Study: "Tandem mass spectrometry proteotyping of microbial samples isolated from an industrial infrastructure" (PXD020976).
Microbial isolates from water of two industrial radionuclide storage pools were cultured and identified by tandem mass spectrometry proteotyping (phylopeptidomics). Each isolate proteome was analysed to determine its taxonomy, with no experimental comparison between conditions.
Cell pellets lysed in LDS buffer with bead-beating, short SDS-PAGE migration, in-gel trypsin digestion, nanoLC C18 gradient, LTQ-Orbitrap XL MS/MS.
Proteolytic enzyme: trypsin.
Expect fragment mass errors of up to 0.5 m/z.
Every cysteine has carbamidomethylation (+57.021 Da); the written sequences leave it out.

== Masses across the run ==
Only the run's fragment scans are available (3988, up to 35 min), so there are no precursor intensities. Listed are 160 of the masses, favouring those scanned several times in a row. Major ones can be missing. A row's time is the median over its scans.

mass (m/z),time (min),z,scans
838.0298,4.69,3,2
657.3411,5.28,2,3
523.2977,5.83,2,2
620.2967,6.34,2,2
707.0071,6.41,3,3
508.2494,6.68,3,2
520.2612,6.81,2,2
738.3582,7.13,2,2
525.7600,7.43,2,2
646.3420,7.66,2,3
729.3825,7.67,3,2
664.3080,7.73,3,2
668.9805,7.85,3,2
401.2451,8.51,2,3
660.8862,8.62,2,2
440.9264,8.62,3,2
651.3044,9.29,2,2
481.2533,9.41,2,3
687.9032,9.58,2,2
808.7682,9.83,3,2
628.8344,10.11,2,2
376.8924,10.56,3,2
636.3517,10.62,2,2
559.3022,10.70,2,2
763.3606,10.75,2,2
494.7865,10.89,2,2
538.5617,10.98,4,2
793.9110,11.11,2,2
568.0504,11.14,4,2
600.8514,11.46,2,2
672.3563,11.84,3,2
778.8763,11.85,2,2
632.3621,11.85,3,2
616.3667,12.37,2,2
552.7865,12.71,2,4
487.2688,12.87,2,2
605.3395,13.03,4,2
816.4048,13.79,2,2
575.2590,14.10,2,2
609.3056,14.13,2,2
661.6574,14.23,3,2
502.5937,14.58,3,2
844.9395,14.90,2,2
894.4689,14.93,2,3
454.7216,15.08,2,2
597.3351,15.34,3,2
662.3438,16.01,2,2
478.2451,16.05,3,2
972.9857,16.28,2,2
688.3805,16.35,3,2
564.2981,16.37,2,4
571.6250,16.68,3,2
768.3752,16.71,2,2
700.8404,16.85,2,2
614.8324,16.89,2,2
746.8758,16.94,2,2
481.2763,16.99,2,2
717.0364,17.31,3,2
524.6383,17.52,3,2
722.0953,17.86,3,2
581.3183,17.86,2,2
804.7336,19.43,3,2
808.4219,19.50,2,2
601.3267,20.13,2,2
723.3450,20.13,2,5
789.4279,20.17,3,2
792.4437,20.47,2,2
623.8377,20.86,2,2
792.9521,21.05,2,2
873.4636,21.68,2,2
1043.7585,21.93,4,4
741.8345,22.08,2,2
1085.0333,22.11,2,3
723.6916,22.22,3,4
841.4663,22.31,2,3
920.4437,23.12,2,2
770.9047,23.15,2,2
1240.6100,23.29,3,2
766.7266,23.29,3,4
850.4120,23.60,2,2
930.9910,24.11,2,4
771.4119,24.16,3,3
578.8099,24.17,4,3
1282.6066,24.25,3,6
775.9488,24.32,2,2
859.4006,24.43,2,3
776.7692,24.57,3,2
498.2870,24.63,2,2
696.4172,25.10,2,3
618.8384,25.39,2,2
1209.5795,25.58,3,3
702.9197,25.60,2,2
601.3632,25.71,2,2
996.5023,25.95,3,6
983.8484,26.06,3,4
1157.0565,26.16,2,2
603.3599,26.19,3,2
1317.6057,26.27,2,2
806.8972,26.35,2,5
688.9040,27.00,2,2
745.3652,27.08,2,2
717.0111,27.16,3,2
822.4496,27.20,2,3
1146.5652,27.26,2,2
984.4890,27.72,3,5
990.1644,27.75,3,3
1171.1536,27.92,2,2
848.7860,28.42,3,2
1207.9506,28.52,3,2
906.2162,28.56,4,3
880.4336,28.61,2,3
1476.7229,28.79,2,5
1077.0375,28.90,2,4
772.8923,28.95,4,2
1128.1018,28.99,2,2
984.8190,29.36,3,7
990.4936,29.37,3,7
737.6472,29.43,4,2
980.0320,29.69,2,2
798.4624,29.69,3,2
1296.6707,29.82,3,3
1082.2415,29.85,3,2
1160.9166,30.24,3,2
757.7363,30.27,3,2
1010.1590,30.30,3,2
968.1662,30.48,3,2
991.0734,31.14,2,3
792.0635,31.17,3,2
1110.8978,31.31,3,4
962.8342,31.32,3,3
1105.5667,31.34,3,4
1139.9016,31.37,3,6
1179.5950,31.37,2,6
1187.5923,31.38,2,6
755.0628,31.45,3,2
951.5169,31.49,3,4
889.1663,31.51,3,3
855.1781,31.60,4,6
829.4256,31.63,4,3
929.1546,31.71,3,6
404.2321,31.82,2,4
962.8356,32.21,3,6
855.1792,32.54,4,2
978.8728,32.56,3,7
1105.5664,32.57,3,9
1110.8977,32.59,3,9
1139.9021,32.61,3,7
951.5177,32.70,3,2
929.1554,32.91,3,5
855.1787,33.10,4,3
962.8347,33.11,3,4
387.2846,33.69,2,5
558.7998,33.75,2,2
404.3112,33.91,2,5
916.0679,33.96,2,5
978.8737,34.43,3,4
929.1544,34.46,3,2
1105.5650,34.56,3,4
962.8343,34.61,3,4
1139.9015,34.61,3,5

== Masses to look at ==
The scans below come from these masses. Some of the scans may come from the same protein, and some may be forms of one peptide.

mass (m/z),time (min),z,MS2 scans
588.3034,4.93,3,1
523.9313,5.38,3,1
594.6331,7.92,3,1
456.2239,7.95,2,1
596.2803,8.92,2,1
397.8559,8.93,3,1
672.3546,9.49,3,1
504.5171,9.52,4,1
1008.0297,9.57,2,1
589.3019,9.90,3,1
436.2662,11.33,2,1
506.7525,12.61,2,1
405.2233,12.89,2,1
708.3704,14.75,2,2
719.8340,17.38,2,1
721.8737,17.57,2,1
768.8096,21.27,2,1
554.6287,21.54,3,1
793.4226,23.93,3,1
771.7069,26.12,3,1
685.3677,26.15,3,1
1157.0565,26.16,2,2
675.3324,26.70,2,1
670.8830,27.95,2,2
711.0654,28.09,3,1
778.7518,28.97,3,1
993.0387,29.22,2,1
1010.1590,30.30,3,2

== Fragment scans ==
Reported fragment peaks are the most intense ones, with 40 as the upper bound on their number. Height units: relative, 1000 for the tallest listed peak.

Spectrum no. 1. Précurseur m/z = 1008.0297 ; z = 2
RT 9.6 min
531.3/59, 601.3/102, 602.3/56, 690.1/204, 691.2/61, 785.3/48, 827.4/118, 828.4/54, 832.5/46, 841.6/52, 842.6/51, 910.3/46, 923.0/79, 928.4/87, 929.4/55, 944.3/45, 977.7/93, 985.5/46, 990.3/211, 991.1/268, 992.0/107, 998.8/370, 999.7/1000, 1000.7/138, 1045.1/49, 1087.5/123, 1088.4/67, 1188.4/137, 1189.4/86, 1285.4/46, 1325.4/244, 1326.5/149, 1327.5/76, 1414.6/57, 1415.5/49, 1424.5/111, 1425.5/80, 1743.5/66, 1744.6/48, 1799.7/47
Likeliest peptide: LGYKEVHTGNMAINSKPR (0.99)
Protein: 2-methyl-1,2-propanediol dehydrogenase (mpdB, A0A2P4RMC6, Ralstonia pickettii)
Explained peaks: y5 = 601.3 | b6 = 690.1 | b6 isotope = 691.2 | y7 = 785.3 | b7 = 827.4 | b7 isotope = 828.4 | y15-H2O++ = 832.5 | y15++ = 841.6 | b8-H2O = 910.3 | y16++ = 923.0 | b8 = 928.4 | b8 isotope = 929.4 | b9 = 985.5 | parent-H2O++ = 998.8 | y10 = 1087.5 | y10 isotope = 1088.4 | y11 = 1188.4 | y11 isotope = 1189.4 | y12 = 1325.4 | y12 isotope = 1326.5 | b13 = 1414.6 | b13 isotope = 1415.5 | y13 = 1424.5 | y13 isotope = 1425.5

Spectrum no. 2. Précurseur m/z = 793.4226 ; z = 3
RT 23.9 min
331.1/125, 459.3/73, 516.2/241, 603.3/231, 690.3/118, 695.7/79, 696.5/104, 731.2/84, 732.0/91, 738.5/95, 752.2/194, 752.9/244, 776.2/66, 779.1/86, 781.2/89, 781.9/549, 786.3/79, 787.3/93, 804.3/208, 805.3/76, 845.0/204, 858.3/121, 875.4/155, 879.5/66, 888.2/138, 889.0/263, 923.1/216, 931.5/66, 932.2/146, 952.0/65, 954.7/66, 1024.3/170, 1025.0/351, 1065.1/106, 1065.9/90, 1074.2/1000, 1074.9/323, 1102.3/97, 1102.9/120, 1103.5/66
Likeliest peptide: LLLLSASNMFKDGLANSSGQVGR (0.90)
Protein: 2-methyl-1,2-propanediol dehydrogenase (mpdB, A0A2P4RMC6, Ralstonia pickettii)
Explained peaks: y3 = 331.1 | y4 = 459.3 | y5 = 516.2 | y6 = 603.3 | y7 = 690.3 | b13++ = 695.7 | b14++ = 752.2 | b15-H2O++ = 779.1 | y8-H2O = 786.3 | y8 = 804.3 | y8 isotope = 805.3 | b16++ = 845.0 | y9-NH3 = 858.3 | y9 = 875.4 | b17-H2O++ = 879.5 | b17++ = 888.2 | b18-H2O++ = 923.1 | b18++ = 932.2 | b20++ = 1025.0 | b21-H2O++ = 1065.1 | b21++ = 1074.2 | b22++ = 1102.9

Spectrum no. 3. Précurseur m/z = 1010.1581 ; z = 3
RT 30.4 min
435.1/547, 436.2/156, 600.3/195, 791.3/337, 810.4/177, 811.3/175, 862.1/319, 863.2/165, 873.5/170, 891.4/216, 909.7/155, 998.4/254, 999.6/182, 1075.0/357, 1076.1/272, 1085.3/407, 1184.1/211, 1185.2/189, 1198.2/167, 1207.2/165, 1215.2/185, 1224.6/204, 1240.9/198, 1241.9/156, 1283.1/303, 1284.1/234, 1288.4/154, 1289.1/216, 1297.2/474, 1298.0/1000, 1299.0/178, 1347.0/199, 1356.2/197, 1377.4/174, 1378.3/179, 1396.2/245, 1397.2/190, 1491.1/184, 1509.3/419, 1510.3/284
Likeliest peptide: ATFDFSDDSVVVIIGSGAGGGTLANELCQK (0.90)
Protein: 2-methyl-1,2-propanediol dehydrogenase (mpdB, A0A2P4RMC6, Ralstonia pickettii)
Explained peaks: y3 or b4 = 435.1 | y6 = 791.3 | y7 = 862.1 | y7 isotope = 863.2 | y18++ = 873.5 | b18++ = 891.4 | b23-H2O++ = 1075.0 | b10 = 1085.3 | b11 = 1184.1 | b11 isotope = 1185.2 | b26++ = 1240.9 | b12 = 1283.1 | b12 isotope = 1284.1 | b27-H2O++ or y26-H2O++ = 1288.4 | y26++ or b27++ = 1297.2 | b28++ = 1377.4 | b13-H2O = 1378.3 | b13 = 1396.2 | b13 isotope = 1397.2 | b14 = 1509.3 | b14 isotope = 1510.3

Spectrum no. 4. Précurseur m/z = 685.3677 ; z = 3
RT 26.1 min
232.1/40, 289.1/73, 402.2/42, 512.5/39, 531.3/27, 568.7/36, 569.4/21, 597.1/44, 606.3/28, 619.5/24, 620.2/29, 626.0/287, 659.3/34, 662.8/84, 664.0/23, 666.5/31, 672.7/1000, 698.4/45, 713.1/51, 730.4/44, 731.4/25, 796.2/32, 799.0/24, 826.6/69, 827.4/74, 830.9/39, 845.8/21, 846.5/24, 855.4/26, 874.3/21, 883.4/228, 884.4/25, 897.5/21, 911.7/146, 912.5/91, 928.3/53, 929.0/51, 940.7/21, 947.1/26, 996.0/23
Likeliest peptide: VVIADLNEAAGSALAQELGGR (0.90)
Protein: Oxidoreductase (R38712_01025, A0ABN9HWC3, Ralstonia pickettii)
Explained peaks: y2 = 232.1 | y3 = 289.1 | y4 = 402.2 | y5 = 531.3 | b13++ = 606.3 | y6 = 659.3 | b14++ = 662.8 | b15++ = 698.4 | y7 = 730.4 | y7 isotope = 731.4 | b18++ = 883.4 | b19++ = 911.7 | b20++ = 940.7

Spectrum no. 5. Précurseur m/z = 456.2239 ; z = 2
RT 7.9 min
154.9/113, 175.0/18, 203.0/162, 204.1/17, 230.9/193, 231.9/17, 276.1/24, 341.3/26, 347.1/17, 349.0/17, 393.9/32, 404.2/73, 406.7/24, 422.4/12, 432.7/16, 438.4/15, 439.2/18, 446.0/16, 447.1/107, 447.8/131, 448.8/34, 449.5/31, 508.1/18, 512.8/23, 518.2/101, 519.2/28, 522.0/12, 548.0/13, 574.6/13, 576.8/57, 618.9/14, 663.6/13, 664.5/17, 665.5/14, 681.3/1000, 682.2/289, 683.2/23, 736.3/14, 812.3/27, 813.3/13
Likeliest peptide: VMYNGATR (0.99)
Protein: 2-methyl-1,2-propanediol dehydrogenase (mpdB, A0A2P4RMC6, Ralstonia pickettii)
Explained peaks: a2 = 203.0 | b2 = 230.9 | y2 = 276.1 | y6++ = 341.3 | y4 = 404.2 | y7++ = 406.7 | parent-H2O++ = 447.1 | y5 = 518.2 | y5 isotope = 519.2 | y6 = 681.3 | y6 isotope = 682.2 | y7 = 812.3 | y7 isotope = 813.3

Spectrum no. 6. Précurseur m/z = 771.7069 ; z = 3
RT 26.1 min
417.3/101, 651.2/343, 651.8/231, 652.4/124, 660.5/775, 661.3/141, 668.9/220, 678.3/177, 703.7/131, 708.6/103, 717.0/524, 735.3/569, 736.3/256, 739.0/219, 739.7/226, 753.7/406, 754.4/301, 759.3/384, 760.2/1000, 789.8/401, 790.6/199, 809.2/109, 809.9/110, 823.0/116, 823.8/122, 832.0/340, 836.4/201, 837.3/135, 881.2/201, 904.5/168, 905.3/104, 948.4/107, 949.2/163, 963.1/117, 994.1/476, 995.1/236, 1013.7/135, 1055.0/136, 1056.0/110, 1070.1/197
Likeliest peptide: WSTLYTELPEADATGNFELR (0.90)
Protein: 2-methyl-1,2-propanediol dehydrogenase (mpdB, A0A2P4RMC6, Ralstonia pickettii)
Explained peaks: y3 = 417.3 | b5 = 651.2 | y12++ = 660.5 | y5 = 678.3 | b12++ = 703.7 | y13++ = 717.0 | y6 = 735.3 | y6 isotope = 736.3 | b13++ = 739.7 | b14++ = 789.8 | y15++ = 832.0 | y7 = 836.4 | y7 isotope = 837.3 | b7 = 881.2 | b17++ = 949.2 | b18++ = 1013.7 | b19++ = 1070.1

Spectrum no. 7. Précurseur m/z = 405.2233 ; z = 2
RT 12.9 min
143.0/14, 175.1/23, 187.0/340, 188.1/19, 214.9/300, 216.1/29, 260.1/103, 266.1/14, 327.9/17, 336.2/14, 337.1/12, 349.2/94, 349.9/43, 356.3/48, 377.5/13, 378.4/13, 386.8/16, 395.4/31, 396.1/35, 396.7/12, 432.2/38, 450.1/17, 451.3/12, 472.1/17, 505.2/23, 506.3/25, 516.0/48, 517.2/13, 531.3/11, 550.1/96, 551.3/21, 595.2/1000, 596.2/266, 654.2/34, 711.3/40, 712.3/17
Likeliest peptide: TLYGDLK (0.80); another sequence or form (0.20)
Protein: 2-methyl-1,2-propanediol dehydrogenase (mpdB, A0A2P4RMC6, Ralstonia pickettii), if the peptide is right
Explained peaks: a2 = 187.0 | b2 = 214.9 | y2 = 260.1 | parent-H2O++ = 396.1 | y4 = 432.2 | b5 = 550.1 | b5 isotope = 551.3 | y5 = 595.2 | y5 isotope = 596.2

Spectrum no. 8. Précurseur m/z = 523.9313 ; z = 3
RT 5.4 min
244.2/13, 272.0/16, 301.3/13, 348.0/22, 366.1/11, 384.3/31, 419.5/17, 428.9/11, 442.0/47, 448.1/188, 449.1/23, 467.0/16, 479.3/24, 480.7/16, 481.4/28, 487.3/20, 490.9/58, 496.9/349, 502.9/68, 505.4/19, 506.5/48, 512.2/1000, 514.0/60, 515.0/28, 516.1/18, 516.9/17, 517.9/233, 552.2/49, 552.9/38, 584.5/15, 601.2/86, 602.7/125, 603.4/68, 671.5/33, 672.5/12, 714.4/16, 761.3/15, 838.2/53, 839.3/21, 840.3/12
Likeliest peptide: EVHTGNM[+15.9949]AINSKPR (0.99)
Protein: 2-methyl-1,2-propanediol dehydrogenase (mpdB, A0A2P4RMC6, Ralstonia pickettii)
Explained peaks: y12+++ = 448.1 | parent-H2O+++ = 517.9 | y10++ = 552.2 | y5 = 601.2 | y11++ = 602.7 | y12++ = 671.5

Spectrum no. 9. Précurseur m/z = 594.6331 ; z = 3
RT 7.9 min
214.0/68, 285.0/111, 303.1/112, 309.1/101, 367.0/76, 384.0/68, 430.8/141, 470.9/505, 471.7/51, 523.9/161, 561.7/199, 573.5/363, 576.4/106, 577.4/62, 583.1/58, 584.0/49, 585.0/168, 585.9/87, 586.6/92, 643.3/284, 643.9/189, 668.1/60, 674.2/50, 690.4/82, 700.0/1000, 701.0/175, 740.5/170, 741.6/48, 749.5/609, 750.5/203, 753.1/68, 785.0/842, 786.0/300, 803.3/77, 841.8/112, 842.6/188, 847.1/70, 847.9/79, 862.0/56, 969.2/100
Likeliest peptide: VNAVIYM[+15.9949]DKDGKEQR (0.99)
Protein: 2-methyl-1,2-propanediol dehydrogenase (mpdB, A0A2P4RMC6, Ralstonia pickettii)
Explained peaks: b2 = 214.0 | b3 or y2-H2O = 285.0 | y2 = 303.1 | y7++ = 430.8 | y13+++ = 523.9 | y9++ or y14+++ = 561.7 | y10++ or b6-NH3 = 643.3 | y11++ = 700.0 | b13++ or y12-H2O++ = 740.5 | y12++ = 749.5 | y13++ = 785.0 | y14++ = 841.8

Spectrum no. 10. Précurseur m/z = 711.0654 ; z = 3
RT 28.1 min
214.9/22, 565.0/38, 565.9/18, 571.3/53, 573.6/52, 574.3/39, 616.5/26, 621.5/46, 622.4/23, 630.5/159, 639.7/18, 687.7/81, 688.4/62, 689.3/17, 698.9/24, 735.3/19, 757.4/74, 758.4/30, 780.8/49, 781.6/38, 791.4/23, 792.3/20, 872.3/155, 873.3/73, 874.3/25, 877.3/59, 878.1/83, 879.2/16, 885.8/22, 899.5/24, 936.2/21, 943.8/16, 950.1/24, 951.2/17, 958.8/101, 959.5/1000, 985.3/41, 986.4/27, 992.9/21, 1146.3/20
Likeliest peptide: TLYGDLKGANLLDWPLTLK (0.99)
Protein: 2-methyl-1,2-propanediol dehydrogenase (mpdB, A0A2P4RMC6, Ralstonia pickettii)
Explained peaks: b2 = 214.9 | y5 = 571.3 | b11++ = 573.6 | b12-H2O++ = 621.5 | b12++ = 630.5 | b13++ = 687.7 | y6 = 757.4 | y6 isotope = 758.4 | b14++ = 780.8 | y7 = 872.3 | y7 isotope = 873.3 | b16++ = 885.8 | y17-H2O++ = 950.1 | y17++ = 959.5 | y8 = 985.3 | y8 isotope = 986.4 | b18++ = 992.9

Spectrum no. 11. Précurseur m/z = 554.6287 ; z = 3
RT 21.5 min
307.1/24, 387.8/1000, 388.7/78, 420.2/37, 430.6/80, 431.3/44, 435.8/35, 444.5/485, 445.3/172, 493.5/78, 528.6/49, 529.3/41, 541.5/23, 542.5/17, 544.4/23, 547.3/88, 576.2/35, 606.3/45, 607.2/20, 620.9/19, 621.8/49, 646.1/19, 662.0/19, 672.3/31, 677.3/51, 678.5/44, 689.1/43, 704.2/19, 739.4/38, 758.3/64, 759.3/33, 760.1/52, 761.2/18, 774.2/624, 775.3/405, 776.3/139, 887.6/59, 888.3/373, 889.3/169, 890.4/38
Likeliest peptide: IAKDFAELPAWICK (0.99)
Protein: 2-methyl-1,2-propanediol dehydrogenase (mpdB, A0A2P4RMC6, Ralstonia pickettii)
Explained peaks: y2 = 307.1 | y6++ or b7++ = 387.8 | y3 = 420.2 | y7++ or b8++ = 444.5 | b10++ = 528.6 | y9++ = 544.4 | a5 = 547.3 | y4 = 606.3 | y4 isotope = 607.2 | b11++ = 621.8 | y5 = 677.3 | y12++ = 739.4 | y6 = 774.2 | y7 = 887.6 | b8 = 888.3 | b8 isotope = 889.3

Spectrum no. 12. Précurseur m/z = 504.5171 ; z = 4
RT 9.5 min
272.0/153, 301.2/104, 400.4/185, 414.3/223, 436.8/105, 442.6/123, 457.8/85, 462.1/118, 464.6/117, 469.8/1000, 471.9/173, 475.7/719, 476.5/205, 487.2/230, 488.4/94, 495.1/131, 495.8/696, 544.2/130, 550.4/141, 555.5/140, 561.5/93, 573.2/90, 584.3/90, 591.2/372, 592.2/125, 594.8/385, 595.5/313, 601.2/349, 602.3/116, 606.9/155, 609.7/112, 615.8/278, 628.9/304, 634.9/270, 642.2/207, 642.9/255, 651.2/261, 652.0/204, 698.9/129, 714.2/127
Likeliest peptide: LGYKEVHTGNMAINSKPR (0.99)
Protein: 2-methyl-1,2-propanediol dehydrogenase (mpdB, A0A2P4RMC6, Ralstonia pickettii)
Explained peaks: y2 = 272.0 | y5++ = 301.2 | b7++ = 414.3 | b4 = 462.1 | b8++ = 464.6 | y13+++ = 475.7 | y4 = 487.2 | y4 isotope = 488.4 | y10++ = 544.2 | b10++ = 550.4 | b5-H2O = 573.2 | b5 = 591.2 | b5 isotope = 592.2 | y11++ = 594.8 | y5 = 601.2 | y5 isotope = 602.3 | b11++ or y16+++ = 615.8 | b12++ = 651.2 | b13-H2O++ = 698.9 | y6 = 714.2

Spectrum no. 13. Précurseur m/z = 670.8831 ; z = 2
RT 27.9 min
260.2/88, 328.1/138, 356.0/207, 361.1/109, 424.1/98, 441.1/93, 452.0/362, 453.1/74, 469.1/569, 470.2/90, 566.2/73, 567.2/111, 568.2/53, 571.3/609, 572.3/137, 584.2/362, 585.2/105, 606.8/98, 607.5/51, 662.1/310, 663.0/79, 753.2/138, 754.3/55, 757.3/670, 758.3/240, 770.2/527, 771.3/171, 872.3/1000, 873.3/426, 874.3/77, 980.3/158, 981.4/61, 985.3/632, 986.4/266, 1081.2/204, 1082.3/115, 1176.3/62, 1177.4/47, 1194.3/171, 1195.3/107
Against scan 10, this peptide measures about 790.42 Da lighter. Shared peaks include scan 10's y5, y6, y7 and y8.
Likeliest peptide: GANLLDWPLTLK (0.99)
Protein: 2-methyl-1,2-propanediol dehydrogenase (mpdB, A0A2P4RMC6, Ralstonia pickettii)
Explained peaks: y2 = 260.2 | a4 = 328.1 | b4 = 356.0 | y3 = 361.1 | a5 = 441.1 | b5-NH3 = 452.0 | b5-NH3 isotope = 453.1 | b5 = 469.1 | b5 isotope = 470.2 | b6-H2O = 566.2 | b6-NH3 = 567.2 | b6-NH3 isotope = 568.2 | y5 = 571.3 | y5 isotope = 572.3 | b6 = 584.2 | b6 isotope = 585.2 | y10++ = 606.8 | parent-H2O++ = 662.1 | b7-NH3 = 753.2 | b7-NH3 isotope = 754.3 | y6 = 757.3 | y6 isotope = 758.3 | b7 = 770.2 | b7 isotope = 771.3 | y7 = 872.3 | y7 isotope = 873.3 | b9 = 980.3 | b9 isotope = 981.4 | y8 = 985.3 | y8 isotope = 986.4

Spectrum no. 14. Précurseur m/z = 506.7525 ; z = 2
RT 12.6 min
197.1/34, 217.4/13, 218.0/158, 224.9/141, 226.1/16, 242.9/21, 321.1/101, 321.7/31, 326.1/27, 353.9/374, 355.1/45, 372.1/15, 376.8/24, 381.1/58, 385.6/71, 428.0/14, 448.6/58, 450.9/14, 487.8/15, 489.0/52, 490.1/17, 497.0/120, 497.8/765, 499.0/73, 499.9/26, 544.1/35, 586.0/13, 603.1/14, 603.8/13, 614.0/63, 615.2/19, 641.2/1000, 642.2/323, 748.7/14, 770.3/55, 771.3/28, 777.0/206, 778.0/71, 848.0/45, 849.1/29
Likeliest peptide: ELEPYYAK (0.99)
Protein: 2-methyl-1,2-propanediol dehydrogenase (mpdB, A0A2P4RMC6, Ralstonia pickettii)
Explained peaks: y2 = 218.0 | y5++ = 321.1 | b3 = 372.1 | y3 = 381.1 | y6++ = 385.6 | parent-H2O++ = 497.8 | y4 = 544.1 | y5 = 641.2 | y5 isotope = 642.2 | y6 = 770.3 | y6 isotope = 771.3

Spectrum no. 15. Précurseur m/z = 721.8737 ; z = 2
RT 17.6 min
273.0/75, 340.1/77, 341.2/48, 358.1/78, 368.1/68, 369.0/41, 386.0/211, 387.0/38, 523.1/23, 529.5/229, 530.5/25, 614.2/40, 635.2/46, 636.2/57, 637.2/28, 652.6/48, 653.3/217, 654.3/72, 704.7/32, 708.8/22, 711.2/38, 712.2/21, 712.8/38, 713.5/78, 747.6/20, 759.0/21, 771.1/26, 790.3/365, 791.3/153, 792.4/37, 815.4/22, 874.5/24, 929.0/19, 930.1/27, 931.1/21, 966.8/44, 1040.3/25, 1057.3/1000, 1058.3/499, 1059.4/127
Likeliest peptide: TNGIPGLPGNNNFK (0.90)
Protein: 2-methyl-1,2-propanediol dehydrogenase (mpdB, A0A2P4RMC6, Ralstonia pickettii)
Explained peaks: b3 = 273.0 | a4 = 358.1 | b4-H2O = 368.1 | b4 = 386.0 | b4 isotope = 387.0 | b6-NH3 = 523.1 | y10++ = 529.5 | y12++ = 614.2 | b7-H2O = 635.2 | y5 = 636.2 | y5 isotope = 637.2 | b7 = 653.3 | b7 isotope = 654.3 | parent-H2O++ = 712.8 | y7 = 790.3 | y7 isotope = 791.3 | y10-NH3 = 1040.3 | y10 = 1057.3 | y10 isotope = 1058.3

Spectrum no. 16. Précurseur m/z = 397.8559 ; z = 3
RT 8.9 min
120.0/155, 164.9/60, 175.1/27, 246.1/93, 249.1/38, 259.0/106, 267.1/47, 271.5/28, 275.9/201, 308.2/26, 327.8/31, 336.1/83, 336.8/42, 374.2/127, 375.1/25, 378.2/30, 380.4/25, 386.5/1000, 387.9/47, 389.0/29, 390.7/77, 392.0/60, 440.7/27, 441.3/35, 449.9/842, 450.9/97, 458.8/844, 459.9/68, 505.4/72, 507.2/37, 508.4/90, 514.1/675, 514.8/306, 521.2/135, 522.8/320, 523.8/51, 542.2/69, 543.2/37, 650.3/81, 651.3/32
Likeliest peptide: FQEHEFQAR (0.99)
Protein: 2-methyl-1,2-propanediol dehydrogenase (mpdB, A0A2P4RMC6, Ralstonia pickettii)
Explained peaks: F immonium = 120.0 | y1 = 175.1 | y2 = 246.1 | b2-NH3 = 259.0 | b4++ = 271.5 | b2 = 275.9 | b5++ = 336.1 | y3 = 374.2 | y3 isotope = 375.1 | y7-H2O++ = 449.9 | y7++ = 458.8 | y4 = 521.2 | y8++ = 522.8 | b4 = 542.2 | y5 = 650.3 | y5 isotope = 651.3

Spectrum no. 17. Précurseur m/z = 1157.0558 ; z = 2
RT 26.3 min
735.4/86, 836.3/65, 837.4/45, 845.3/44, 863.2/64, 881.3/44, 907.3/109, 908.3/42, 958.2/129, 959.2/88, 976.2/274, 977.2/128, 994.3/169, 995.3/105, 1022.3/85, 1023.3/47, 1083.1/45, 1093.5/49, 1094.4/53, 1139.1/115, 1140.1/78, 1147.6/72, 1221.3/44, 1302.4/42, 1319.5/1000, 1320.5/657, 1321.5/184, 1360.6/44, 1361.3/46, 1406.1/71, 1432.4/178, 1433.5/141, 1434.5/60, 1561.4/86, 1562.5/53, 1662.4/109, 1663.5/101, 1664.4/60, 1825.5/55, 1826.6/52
The same neutral mass as scan 6, in a different charge state and at about the same time. Recurring here: scan 6's b7, y6 and y7.
Likeliest peptide: WSTLYTELPEADATGNFELR (0.99)
Protein: 2-methyl-1,2-propanediol dehydrogenase (mpdB, A0A2P4RMC6, Ralstonia pickettii)
Explained peaks: y6 = 735.4 | y7 = 836.3 | y7 isotope = 837.4 | b7-H2O = 863.2 | b7 = 881.3 | y8 = 907.3 | y8 isotope = 908.3 | b8-H2O = 976.2 | b8-H2O isotope = 977.2 | b8 = 994.3 | b8 isotope = 995.3 | y9 = 1022.3 | y9 isotope = 1023.3 | y10 = 1093.5 | y12-NH3 = 1302.4 | y12 = 1319.5 | y12 isotope = 1320.5 | y13 = 1432.4 | y13 isotope = 1433.5 | y14 = 1561.4 | y14 isotope = 1562.5 | y15 = 1662.4 | y15 isotope = 1663.5 | y16 = 1825.5 | y16 isotope = 1826.6

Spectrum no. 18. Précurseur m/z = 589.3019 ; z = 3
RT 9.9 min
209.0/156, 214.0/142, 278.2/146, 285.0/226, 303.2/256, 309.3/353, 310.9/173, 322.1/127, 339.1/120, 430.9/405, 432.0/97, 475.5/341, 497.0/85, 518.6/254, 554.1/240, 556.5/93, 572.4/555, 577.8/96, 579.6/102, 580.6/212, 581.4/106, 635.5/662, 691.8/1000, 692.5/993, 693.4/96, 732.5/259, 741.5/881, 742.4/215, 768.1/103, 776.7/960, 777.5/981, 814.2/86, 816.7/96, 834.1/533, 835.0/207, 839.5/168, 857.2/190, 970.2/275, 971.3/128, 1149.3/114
Relative to scan 9, the neutral mass is about 15.99 Da lighter. Shared peaks include that scan's b2, y2 and y7++. Moved by the same mass, divided by the ion's charge: that scan's y11++ to 691.8, y12++ to 741.5, y13++ to 776.7, y14++ to 834.1.
Likeliest peptide: VNAVIYMDKDGKEQR (0.99)
Protein: 2-methyl-1,2-propanediol dehydrogenase (mpdB, A0A2P4RMC6, Ralstonia pickettii)
Explained peaks: b2 = 214.0 | y2 = 303.2 | y5++ = 309.3 | y7++ = 430.9 | y9++ = 554.1 | y14+++ = 556.5 | y10++ = 635.5 | y11++ = 691.8 | y6 or b13++ = 732.5 | y12++ = 741.5 | y13-H2O++ = 768.1 | y13++ = 776.7 | y14++ = 834.1

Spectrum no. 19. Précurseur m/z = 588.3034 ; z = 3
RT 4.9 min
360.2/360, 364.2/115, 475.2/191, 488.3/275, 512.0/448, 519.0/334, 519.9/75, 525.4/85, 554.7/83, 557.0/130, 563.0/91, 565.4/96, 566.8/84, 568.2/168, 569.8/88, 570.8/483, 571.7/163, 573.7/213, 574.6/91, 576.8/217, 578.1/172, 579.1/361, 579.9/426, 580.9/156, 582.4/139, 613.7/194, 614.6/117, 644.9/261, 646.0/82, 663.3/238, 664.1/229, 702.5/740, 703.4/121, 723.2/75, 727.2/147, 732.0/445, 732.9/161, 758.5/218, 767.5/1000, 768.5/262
Likeliest peptide: TQAHVTRIEHDDKGR (0.99)
Protein: 2-methyl-1,2-propanediol dehydrogenase (mpdB, A0A2P4RMC6, Ralstonia pickettii)
Explained peaks: y3 = 360.2 | y4 = 475.2 | y13+++ = 512.0 | b9++ = 519.0 | parent-H2O+++ = 582.4 | y10++ = 613.7 | b11++ = 644.9 | y11++ = 663.3 | b12++ = 702.5 | y6 = 727.2 | y12++ = 732.0 | y13++ = 767.5

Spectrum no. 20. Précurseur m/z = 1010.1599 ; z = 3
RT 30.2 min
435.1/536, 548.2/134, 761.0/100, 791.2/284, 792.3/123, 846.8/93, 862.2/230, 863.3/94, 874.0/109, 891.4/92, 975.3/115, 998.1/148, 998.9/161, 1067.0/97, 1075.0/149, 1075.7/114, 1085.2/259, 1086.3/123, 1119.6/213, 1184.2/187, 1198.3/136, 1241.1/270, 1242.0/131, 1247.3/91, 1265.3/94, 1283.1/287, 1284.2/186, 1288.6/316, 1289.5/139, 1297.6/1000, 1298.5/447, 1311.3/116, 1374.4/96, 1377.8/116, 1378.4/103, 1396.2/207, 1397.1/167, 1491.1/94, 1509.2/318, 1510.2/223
The same precursor as scan 3 and at about the same time. Shared peaks include scan 3's b10, b18++, b26++, b28++, y6 and y7.
Likeliest peptide: ATFDFSDDSVVVIIGSGAGGGTLANELCQK (0.90)
Protein: 2-methyl-1,2-propanediol dehydrogenase (mpdB, A0A2P4RMC6, Ralstonia pickettii)
Explained peaks: y3 or b4 = 435.1 | y4 = 548.2 | y6 = 791.2 | y6 isotope = 792.3 | b17-H2O++ = 846.8 | y7 = 862.2 | y7 isotope = 863.3 | b18++ = 891.4 | y8 = 975.3 | b23-H2O++ = 1075.0 | b10 = 1085.2 | b10 isotope = 1086.3 | b24++ = 1119.6 | b26++ = 1241.1 | y12 = 1247.3 | b12-H2O = 1265.3 | b27-H2O++ or y26-H2O++ = 1288.6 | y26++ or b27++ = 1297.6 | b28++ = 1377.8 | b13-H2O = 1378.4

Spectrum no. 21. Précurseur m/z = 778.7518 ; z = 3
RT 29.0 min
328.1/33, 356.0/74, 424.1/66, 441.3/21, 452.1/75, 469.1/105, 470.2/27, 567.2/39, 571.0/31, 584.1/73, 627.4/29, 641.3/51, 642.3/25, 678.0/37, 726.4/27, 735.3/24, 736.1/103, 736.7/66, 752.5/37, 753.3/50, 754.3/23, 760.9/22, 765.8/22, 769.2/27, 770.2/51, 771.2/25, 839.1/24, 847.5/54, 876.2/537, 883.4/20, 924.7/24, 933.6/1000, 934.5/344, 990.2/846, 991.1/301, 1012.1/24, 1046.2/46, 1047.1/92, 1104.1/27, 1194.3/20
Compared with scan 13, the neutral mass is about 993.48 Da heavier. The peaks in common include that scan's b4, b5 and b6.
Likeliest peptide: GANLLDWPLTLKELEPYYAK (0.99)
Protein: 2-methyl-1,2-propanediol dehydrogenase (mpdB, A0A2P4RMC6, Ralstonia pickettii)
Explained peaks: a4 = 328.1 | b4 = 356.0 | b5 = 469.1 | b5 isotope = 470.2 | b6-NH3 = 567.2 | b6 = 584.1 | y10++ = 627.4 | y5 = 641.3 | y5 isotope = 642.3 | b13++ = 726.4 | y18+++ = 736.1 | b15++ = 847.5 | y14++ = 876.2 | y7 = 883.4 | y15++ = 933.6 | y16++ = 990.2

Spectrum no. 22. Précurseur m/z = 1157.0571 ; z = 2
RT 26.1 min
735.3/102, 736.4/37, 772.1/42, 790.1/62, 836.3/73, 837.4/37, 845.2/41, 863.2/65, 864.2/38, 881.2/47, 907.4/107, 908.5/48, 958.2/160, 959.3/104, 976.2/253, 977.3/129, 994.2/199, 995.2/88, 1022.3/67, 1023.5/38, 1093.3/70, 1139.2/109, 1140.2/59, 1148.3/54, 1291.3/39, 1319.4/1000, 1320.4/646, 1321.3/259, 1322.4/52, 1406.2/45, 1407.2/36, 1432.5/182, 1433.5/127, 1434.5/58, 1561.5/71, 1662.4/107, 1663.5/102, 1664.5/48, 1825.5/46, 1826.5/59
The same neutral mass as scan 6, in a different charge state and at about the same time. The peaks in common include scan 6's b7, y6 and y7.
Likeliest peptide: WSTLYTELPEADATGNFELR (0.99)
Protein: 2-methyl-1,2-propanediol dehydrogenase (mpdB, A0A2P4RMC6, Ralstonia pickettii)
Explained peaks: y6 = 735.3 | y6 isotope = 736.4 | y14-H2O++ = 772.1 | y7 = 836.3 | y7 isotope = 837.4 | b7-H2O = 863.2 | b7-H2O isotope = 864.2 | b7 = 881.2 | y8 = 907.4 | y8 isotope = 908.5 | b8-H2O = 976.2 | b8-H2O isotope = 977.3 | b8 = 994.2 | b8 isotope = 995.2 | y9 = 1022.3 | y9 isotope = 1023.5 | y10 = 1093.3 | b11 = 1291.3 | y12 = 1319.4 | y12 isotope = 1320.4 | y13 = 1432.5 | y13 isotope = 1433.5 | y14 = 1561.5 | y15 = 1662.4 | y15 isotope = 1663.5 | y16 = 1825.5 | y16 isotope = 1826.5

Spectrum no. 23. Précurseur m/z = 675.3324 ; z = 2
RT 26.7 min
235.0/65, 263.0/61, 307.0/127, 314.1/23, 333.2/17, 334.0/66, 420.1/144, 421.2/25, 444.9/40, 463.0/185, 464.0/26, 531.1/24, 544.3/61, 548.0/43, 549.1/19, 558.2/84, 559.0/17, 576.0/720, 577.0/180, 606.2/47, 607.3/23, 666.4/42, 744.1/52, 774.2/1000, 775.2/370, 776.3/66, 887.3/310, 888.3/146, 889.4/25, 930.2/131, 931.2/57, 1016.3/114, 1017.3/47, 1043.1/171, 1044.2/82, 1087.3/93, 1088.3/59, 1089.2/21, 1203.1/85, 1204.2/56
Against scan 11, the neutral mass is about 312.21 Da lighter. Recurring here: scan 11's y2, y3, y4, y6, y7 and y9++. Shifted by that mass: scan 11's b8 to 576.0 (b5 here).
Likeliest peptide: DFAELPAWICK (0.99)
Protein: 2-methyl-1,2-propanediol dehydrogenase (mpdB, A0A2P4RMC6, Ralstonia pickettii)
Explained peaks: a2 = 235.0 | b2 = 263.0 | y2 = 307.0 | b3 = 334.0 | y3 = 420.1 | y3 isotope = 421.2 | b4-H2O = 444.9 | b4 = 463.0 | b4 isotope = 464.0 | y9++ = 544.3 | a5 = 548.0 | b5-H2O = 558.2 | b5-H2O isotope = 559.0 | b5 = 576.0 | b5 isotope = 577.0 | y4 = 606.2 | y4 isotope = 607.3 | b7 = 744.1 | y6 = 774.2 | y6 isotope = 775.2 | y7 = 887.3 | y7 isotope = 888.3 | b8 = 930.2 | b8 isotope = 931.2 | y8 = 1016.3 | y8 isotope = 1017.3 | b9 = 1043.1 | b9 isotope = 1044.2 | y9 = 1087.3 | y9 isotope = 1088.3 | b10 = 1203.1 | b10 isotope = 1204.2

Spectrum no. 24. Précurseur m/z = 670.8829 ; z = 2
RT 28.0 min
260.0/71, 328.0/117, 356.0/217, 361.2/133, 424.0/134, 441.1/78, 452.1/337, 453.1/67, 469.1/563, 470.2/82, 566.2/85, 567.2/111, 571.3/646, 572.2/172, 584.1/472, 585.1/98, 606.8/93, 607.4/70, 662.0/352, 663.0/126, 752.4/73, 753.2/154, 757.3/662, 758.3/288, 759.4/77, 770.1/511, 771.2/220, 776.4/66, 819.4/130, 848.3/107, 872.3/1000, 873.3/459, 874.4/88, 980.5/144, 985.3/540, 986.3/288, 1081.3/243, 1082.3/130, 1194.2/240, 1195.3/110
Same precursor as scan 13 and at about the same time. Shared peaks include scan 13's b9, y2, y3, y5, y6, y7, y8 and y10++.
Likeliest peptide: GANLLDWPLTLK (0.99)
Protein: 2-methyl-1,2-propanediol dehydrogenase (mpdB, A0A2P4RMC6, Ralstonia pickettii)
Explained peaks: y2 = 260.0 | a4 = 328.0 | b4 = 356.0 | y3 = 361.2 | a5 = 441.1 | b5-NH3 = 452.1 | b5-NH3 isotope = 453.1 | b5 = 469.1 | b5 isotope = 470.2 | b6-H2O = 566.2 | b6-NH3 = 567.2 | y5 = 571.3 | y5 isotope = 572.2 | b6 = 584.1 | b6 isotope = 585.1 | y10++ = 606.8 | parent-H2O++ = 662.0 | b7-H2O = 752.4 | b7-NH3 = 753.2 | y6 = 757.3 | y6 isotope = 758.3 | b7 = 770.1 | b7 isotope = 771.2 | y7 = 872.3 | y7 isotope = 873.3 | b9 = 980.5 | y8 = 985.3 | y8 isotope = 986.3 | b10 = 1081.3 | b10 isotope = 1082.3

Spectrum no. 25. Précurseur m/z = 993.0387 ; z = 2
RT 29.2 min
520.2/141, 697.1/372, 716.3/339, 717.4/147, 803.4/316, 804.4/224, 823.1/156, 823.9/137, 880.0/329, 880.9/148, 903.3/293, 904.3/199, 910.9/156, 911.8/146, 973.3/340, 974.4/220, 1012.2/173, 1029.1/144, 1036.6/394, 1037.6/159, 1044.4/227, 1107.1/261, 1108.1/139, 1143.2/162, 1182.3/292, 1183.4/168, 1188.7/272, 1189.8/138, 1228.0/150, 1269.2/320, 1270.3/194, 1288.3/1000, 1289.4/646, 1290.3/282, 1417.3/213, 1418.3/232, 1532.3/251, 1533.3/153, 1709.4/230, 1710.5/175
Likeliest peptide: LLLLDEPSMGLSPIMVEK (0.90)
Protein: ABC transporter ATP-binding protein (livF_3, A0A1C0XDW8, Ralstonia pickettii)
Explained peaks: b6 = 697.1 | y6 = 716.3 | y6 isotope = 717.4 | y7 = 803.4 | y15++ = 823.1 | y16++ = 880.0 | y9 = 973.3 | y9 isotope = 974.4 | b9 = 1012.2 | b11 = 1182.3 | b11 isotope = 1183.4 | y12 = 1288.3 | y12 isotope = 1289.4 | y13 = 1417.3 | y13 isotope = 1418.3 | y14 = 1532.3 | y14 isotope = 1533.3

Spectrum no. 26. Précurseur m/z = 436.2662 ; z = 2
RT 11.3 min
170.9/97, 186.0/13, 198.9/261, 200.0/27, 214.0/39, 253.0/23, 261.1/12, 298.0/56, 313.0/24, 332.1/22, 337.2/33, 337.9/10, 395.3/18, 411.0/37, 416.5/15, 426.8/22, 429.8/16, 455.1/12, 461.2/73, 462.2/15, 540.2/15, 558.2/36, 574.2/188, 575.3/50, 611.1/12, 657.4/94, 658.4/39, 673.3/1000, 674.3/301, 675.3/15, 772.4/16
Likeliest peptide: VVVLEAGGK (0.99)
Protein: 2-methyl-1,2-propanediol dehydrogenase (mpdB, A0A2P4RMC6, Ralstonia pickettii)
Explained peaks: a2 = 170.9 | b2 = 198.9 | b3 = 298.0 | y4 = 332.1 | y7++ = 337.2 | b4 = 411.0 | y5 = 461.2 | y5 isotope = 462.2 | b5 = 540.2 | y6 = 574.2 | y6 isotope = 575.3 | y7 = 673.3 | y7 isotope = 674.3

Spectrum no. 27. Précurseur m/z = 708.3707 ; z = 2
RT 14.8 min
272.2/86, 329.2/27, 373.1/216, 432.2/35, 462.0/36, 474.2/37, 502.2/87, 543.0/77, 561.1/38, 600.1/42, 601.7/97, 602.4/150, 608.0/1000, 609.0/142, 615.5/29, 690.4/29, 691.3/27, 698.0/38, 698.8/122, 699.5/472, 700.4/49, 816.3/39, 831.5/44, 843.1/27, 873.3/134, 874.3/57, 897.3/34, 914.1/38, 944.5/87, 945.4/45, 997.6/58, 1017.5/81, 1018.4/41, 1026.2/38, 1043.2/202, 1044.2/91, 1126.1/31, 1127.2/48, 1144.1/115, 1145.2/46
Likeliest peptide: IVCVAGNSIETPR (0.99)
Protein: 2-methyl-1,2-propanediol dehydrogenase (mpdB, A0A2P4RMC6, Ralstonia pickettii)
Explained peaks: y2 = 272.2 | y3 or b3 = 373.1 | y4 = 502.2 | b5 = 543.0 | b6 = 600.1 | y11++ = 602.4 | parent-H2O++ = 699.5 | y7 = 816.3 | y8 = 873.3 | y8 isotope = 874.3 | b9-NH3 = 897.3 | y9 = 944.5 | y9 isotope = 945.4 | y10 or b10 = 1043.2

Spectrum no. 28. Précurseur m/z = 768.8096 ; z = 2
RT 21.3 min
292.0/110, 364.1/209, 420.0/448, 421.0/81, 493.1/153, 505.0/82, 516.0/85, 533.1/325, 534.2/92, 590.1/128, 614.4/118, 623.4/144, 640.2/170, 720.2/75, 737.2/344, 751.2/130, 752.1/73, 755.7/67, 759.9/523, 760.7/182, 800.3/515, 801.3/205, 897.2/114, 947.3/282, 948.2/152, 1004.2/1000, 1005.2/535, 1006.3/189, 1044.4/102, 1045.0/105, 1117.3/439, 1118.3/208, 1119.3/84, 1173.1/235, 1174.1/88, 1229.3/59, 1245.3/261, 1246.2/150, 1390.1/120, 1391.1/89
Likeliest peptide: CMQLGFCFEGCK (0.99)
Protein: 2-methyl-1,2-propanediol dehydrogenase (mpdB, A0A2P4RMC6, Ralstonia pickettii)
Explained peaks: b2 = 292.0 | y3 = 364.1 | b3 = 420.0 | b3 isotope = 421.0 | y4 = 493.1 | a4 = 505.0 | b4-NH3 = 516.0 | b4 = 533.1 | b4 isotope = 534.2 | b5 = 590.1 | y10++ = 623.4 | y5 = 640.2 | b6-NH3 = 720.2 | b6 = 737.2 | parent-H2O++ = 759.9 | y6 = 800.3 | y6 isotope = 801.3 | b7 = 897.2 | y7 = 947.3 | y7 isotope = 948.2 | y8 = 1004.2 | y8 isotope = 1005.2 | b8 = 1044.4 | y9 = 1117.3 | y9 isotope = 1118.3 | b9 = 1173.1 | b9 isotope = 1174.1 | y10 = 1245.3 | y10 isotope = 1246.2 | b11 = 1390.1 | b11 isotope = 1391.1

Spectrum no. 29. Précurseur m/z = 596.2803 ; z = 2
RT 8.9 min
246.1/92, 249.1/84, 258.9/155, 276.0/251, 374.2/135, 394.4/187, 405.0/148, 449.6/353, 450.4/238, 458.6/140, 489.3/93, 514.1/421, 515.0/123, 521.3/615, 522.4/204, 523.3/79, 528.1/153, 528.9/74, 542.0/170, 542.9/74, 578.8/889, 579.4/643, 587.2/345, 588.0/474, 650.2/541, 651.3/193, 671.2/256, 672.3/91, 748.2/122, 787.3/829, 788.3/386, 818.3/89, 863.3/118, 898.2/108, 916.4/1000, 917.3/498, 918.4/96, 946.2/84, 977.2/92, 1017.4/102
The same neutral mass as scan 16, in a different charge state and at about the same time. Recurring here: scan 16's b2, b4, y2, y3, y4, y5 and y7++.
Likeliest peptide: FQEHEFQAR (0.99)
Protein: 2-methyl-1,2-propanediol dehydrogenase (mpdB, A0A2P4RMC6, Ralstonia pickettii)
Explained peaks: y2 = 246.1 | b2-NH3 = 258.9 | b2 = 276.0 | y3 = 374.2 | y6++ = 394.4 | b3 = 405.0 | y7++ = 458.6 | y4 = 521.3 | y4 isotope = 522.4 | b4 = 542.0 | b4 isotope = 542.9 | parent-H2O++ = 587.2 | y5 = 650.2 | y5 isotope = 651.3 | b5 = 671.2 | b5 isotope = 672.3 | y6 = 787.3 | y6 isotope = 788.3 | b6 = 818.3 | y7-H2O = 898.2 | y7 = 916.4 | y7 isotope = 917.3 | b7 = 946.2 | b8 = 1017.4

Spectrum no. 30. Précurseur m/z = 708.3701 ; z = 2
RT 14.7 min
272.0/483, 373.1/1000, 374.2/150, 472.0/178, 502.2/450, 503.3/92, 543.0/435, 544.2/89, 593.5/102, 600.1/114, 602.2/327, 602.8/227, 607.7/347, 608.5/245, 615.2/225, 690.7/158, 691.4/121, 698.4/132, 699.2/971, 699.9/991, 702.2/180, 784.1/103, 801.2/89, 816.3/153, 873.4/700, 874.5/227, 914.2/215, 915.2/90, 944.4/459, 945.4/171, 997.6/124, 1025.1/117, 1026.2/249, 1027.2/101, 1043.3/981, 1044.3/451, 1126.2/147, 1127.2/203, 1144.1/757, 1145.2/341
The same precursor as scan 27 and at about the same time. The peaks in common include that scan's b5, b6, y2, y4, y7, y8, y9 and y11++.
Likeliest peptide: IVCVAGNSIETPR (0.99)
Protein: 2-methyl-1,2-propanediol dehydrogenase (mpdB, A0A2P4RMC6, Ralstonia pickettii)
Explained peaks: y2 = 272.0 | y3 or b3 = 373.1 | b4 = 472.0 | y4 = 502.2 | y4 isotope = 503.3 | b5 = 543.0 | b5 isotope = 544.2 | b6 = 600.1 | y11++ = 602.2 | y5 = 615.2 | parent-H2O++ = 699.2 | y6 = 702.2 | b8-NH3 = 784.1 | b8 = 801.2 | y7 = 816.3 | y8 = 873.4 | y8 isotope = 874.5 | b9 = 914.2 | b9 isotope = 915.2 | y9 = 944.4 | y9 isotope = 945.4 | b10-NH3 or y10-NH3 = 1026.2 | y10 = 1043.3 | y10 isotope = 1044.3

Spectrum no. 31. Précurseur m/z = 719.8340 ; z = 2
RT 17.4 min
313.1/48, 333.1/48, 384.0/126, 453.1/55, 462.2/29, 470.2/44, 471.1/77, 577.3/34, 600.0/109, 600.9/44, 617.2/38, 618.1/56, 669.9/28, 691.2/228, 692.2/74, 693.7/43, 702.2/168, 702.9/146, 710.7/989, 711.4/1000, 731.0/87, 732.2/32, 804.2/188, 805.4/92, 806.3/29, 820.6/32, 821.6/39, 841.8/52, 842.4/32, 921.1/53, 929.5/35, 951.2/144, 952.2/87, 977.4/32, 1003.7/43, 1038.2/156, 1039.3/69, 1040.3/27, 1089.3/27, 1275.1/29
Likeliest peptide: QSNASFINDEWK (0.99)
Protein: 2-methyl-1,2-propanediol dehydrogenase (mpdB, A0A2P4RMC6, Ralstonia pickettii)
Explained peaks: b3-NH3 = 313.1 | y2 = 333.1 | b4-NH3 = 384.0 | y3 = 462.2 | b5-H2O = 470.2 | b5-NH3 = 471.1 | y4 = 577.3 | b6-H2O = 617.2 | b6-NH3 = 618.1 | y5 = 691.2 | y5 isotope = 692.2 | parent-H2O++ = 710.7 | y6 = 804.2 | y6 isotope = 805.4 | y7 = 951.2 | y7 isotope = 952.2 | b9 = 977.4 | y8 = 1038.2 | y8 isotope = 1039.3 | b10-NH3 = 1089.3

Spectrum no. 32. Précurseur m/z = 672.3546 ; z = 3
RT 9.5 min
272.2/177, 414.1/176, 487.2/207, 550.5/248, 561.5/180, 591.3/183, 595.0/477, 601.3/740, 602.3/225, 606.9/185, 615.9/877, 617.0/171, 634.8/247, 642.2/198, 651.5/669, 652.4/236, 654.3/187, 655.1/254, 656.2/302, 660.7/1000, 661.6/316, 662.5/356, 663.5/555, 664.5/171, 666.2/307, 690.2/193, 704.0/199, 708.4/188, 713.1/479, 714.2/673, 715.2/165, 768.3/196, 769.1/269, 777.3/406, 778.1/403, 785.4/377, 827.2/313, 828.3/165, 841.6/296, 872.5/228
The same neutral mass as scan 12, in a different charge state and at about the same time. Shared peaks include scan 12's b5, b7++, b10++, b12++, y2, y4, y5 and y11++.
Likeliest peptide: LGYKEVHTGNMAINSKPR (0.99)
Protein: 2-methyl-1,2-propanediol dehydrogenase (mpdB, A0A2P4RMC6, Ralstonia pickettii)
Explained peaks: y2 = 272.2 | b7++ = 414.1 | y4 = 487.2 | b10++ = 550.5 | y15+++ = 561.5 | b5 = 591.3 | y11++ = 595.0 | y5 = 601.3 | y5 isotope = 602.3 | b11-H2O++ = 606.9 | b11++ or y16+++ = 615.9 | y17+++ = 634.8 | b12++ = 651.5 | y12-H2O++ = 654.3 | y12++ = 663.5 | b6 = 690.2 | b13++ = 708.4 | y13++ = 713.1 | y14++ = 777.3 | y7 = 785.4 | b7 = 827.2 | b7 isotope = 828.3 | y15++ = 841.6 | b16++ = 872.5

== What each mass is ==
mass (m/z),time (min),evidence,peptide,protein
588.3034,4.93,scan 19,TQAHVTRIEHDDKGR,mpdB
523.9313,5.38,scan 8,EVHTGNM[+15.9949]AINSKPR,mpdB
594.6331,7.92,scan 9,VNAVIYM[+15.9949]DKDGKEQR,mpdB
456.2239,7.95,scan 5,VMYNGATR,mpdB
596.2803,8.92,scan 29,FQEHEFQAR,mpdB
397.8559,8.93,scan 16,FQEHEFQAR,mpdB
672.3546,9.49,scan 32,LGYKEVHTGNMAINSKPR,mpdB
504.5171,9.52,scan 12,LGYKEVHTGNMAINSKPR,mpdB
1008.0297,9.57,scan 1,LGYKEVHTGNMAINSKPR,mpdB
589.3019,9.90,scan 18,VNAVIYMDKDGKEQR,mpdB
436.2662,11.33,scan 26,VVVLEAGGK,mpdB
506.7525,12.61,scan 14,ELEPYYAK,mpdB
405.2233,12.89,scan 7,TLYGDLK (uncertain),"mpdB, if the peptide is right"
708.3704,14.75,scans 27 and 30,IVCVAGNSIETPR,mpdB
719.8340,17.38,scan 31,QSNASFINDEWK,mpdB
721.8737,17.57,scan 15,TNGIPGLPGNNNFK,mpdB
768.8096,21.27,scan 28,CMQLGFCFEGCK,mpdB
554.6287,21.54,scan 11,IAKDFAELPAWICK,mpdB
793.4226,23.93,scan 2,LLLLSASNMFKDGLANSSGQVGR,mpdB
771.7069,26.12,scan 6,WSTLYTELPEADATGNFELR,mpdB
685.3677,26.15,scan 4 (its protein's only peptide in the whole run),VVIADLNEAAGSALAQELGGR,Oxidoreductase (A0ABN9HWC3) (rests on one peptide)
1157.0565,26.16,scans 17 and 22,WSTLYTELPEADATGNFELR,mpdB
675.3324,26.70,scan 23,DFAELPAWICK,mpdB
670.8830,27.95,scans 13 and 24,GANLLDWPLTLK,mpdB
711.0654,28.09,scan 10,TLYGDLKGANLLDWPLTLK,mpdB
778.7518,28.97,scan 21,GANLLDWPLTLKELEPYYAK,mpdB
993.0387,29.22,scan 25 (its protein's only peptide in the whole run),LLLLDEPSMGLSPIMVEK,ABC transporter ATP-binding protein (A0A1C0XDW8) (rests on one peptide)
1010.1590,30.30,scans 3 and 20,ATFDFSDDSVVVIIGSGAGGGTLANELCQK,mpdB

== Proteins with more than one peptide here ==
- Scans 1, 2, 3, 5, 6, 8, 9, 10, 11, 12, 13, 14, 15, 16, 17, 18, 19, 20, 21, 22, 23, 24, 26, 27, 28, 29, 30, 31 and 32: 20 peptides of 2-methyl-1,2-propanediol dehydrogenase (mpdB, A0A2P4RMC6, Ralstonia pickettii). These scans cover residues 2-31, 35-55, 74-87, 103-138, 148-187, 193-204, 209-258 and 263-298 of its 522 residues. Scan 7 may belong here too.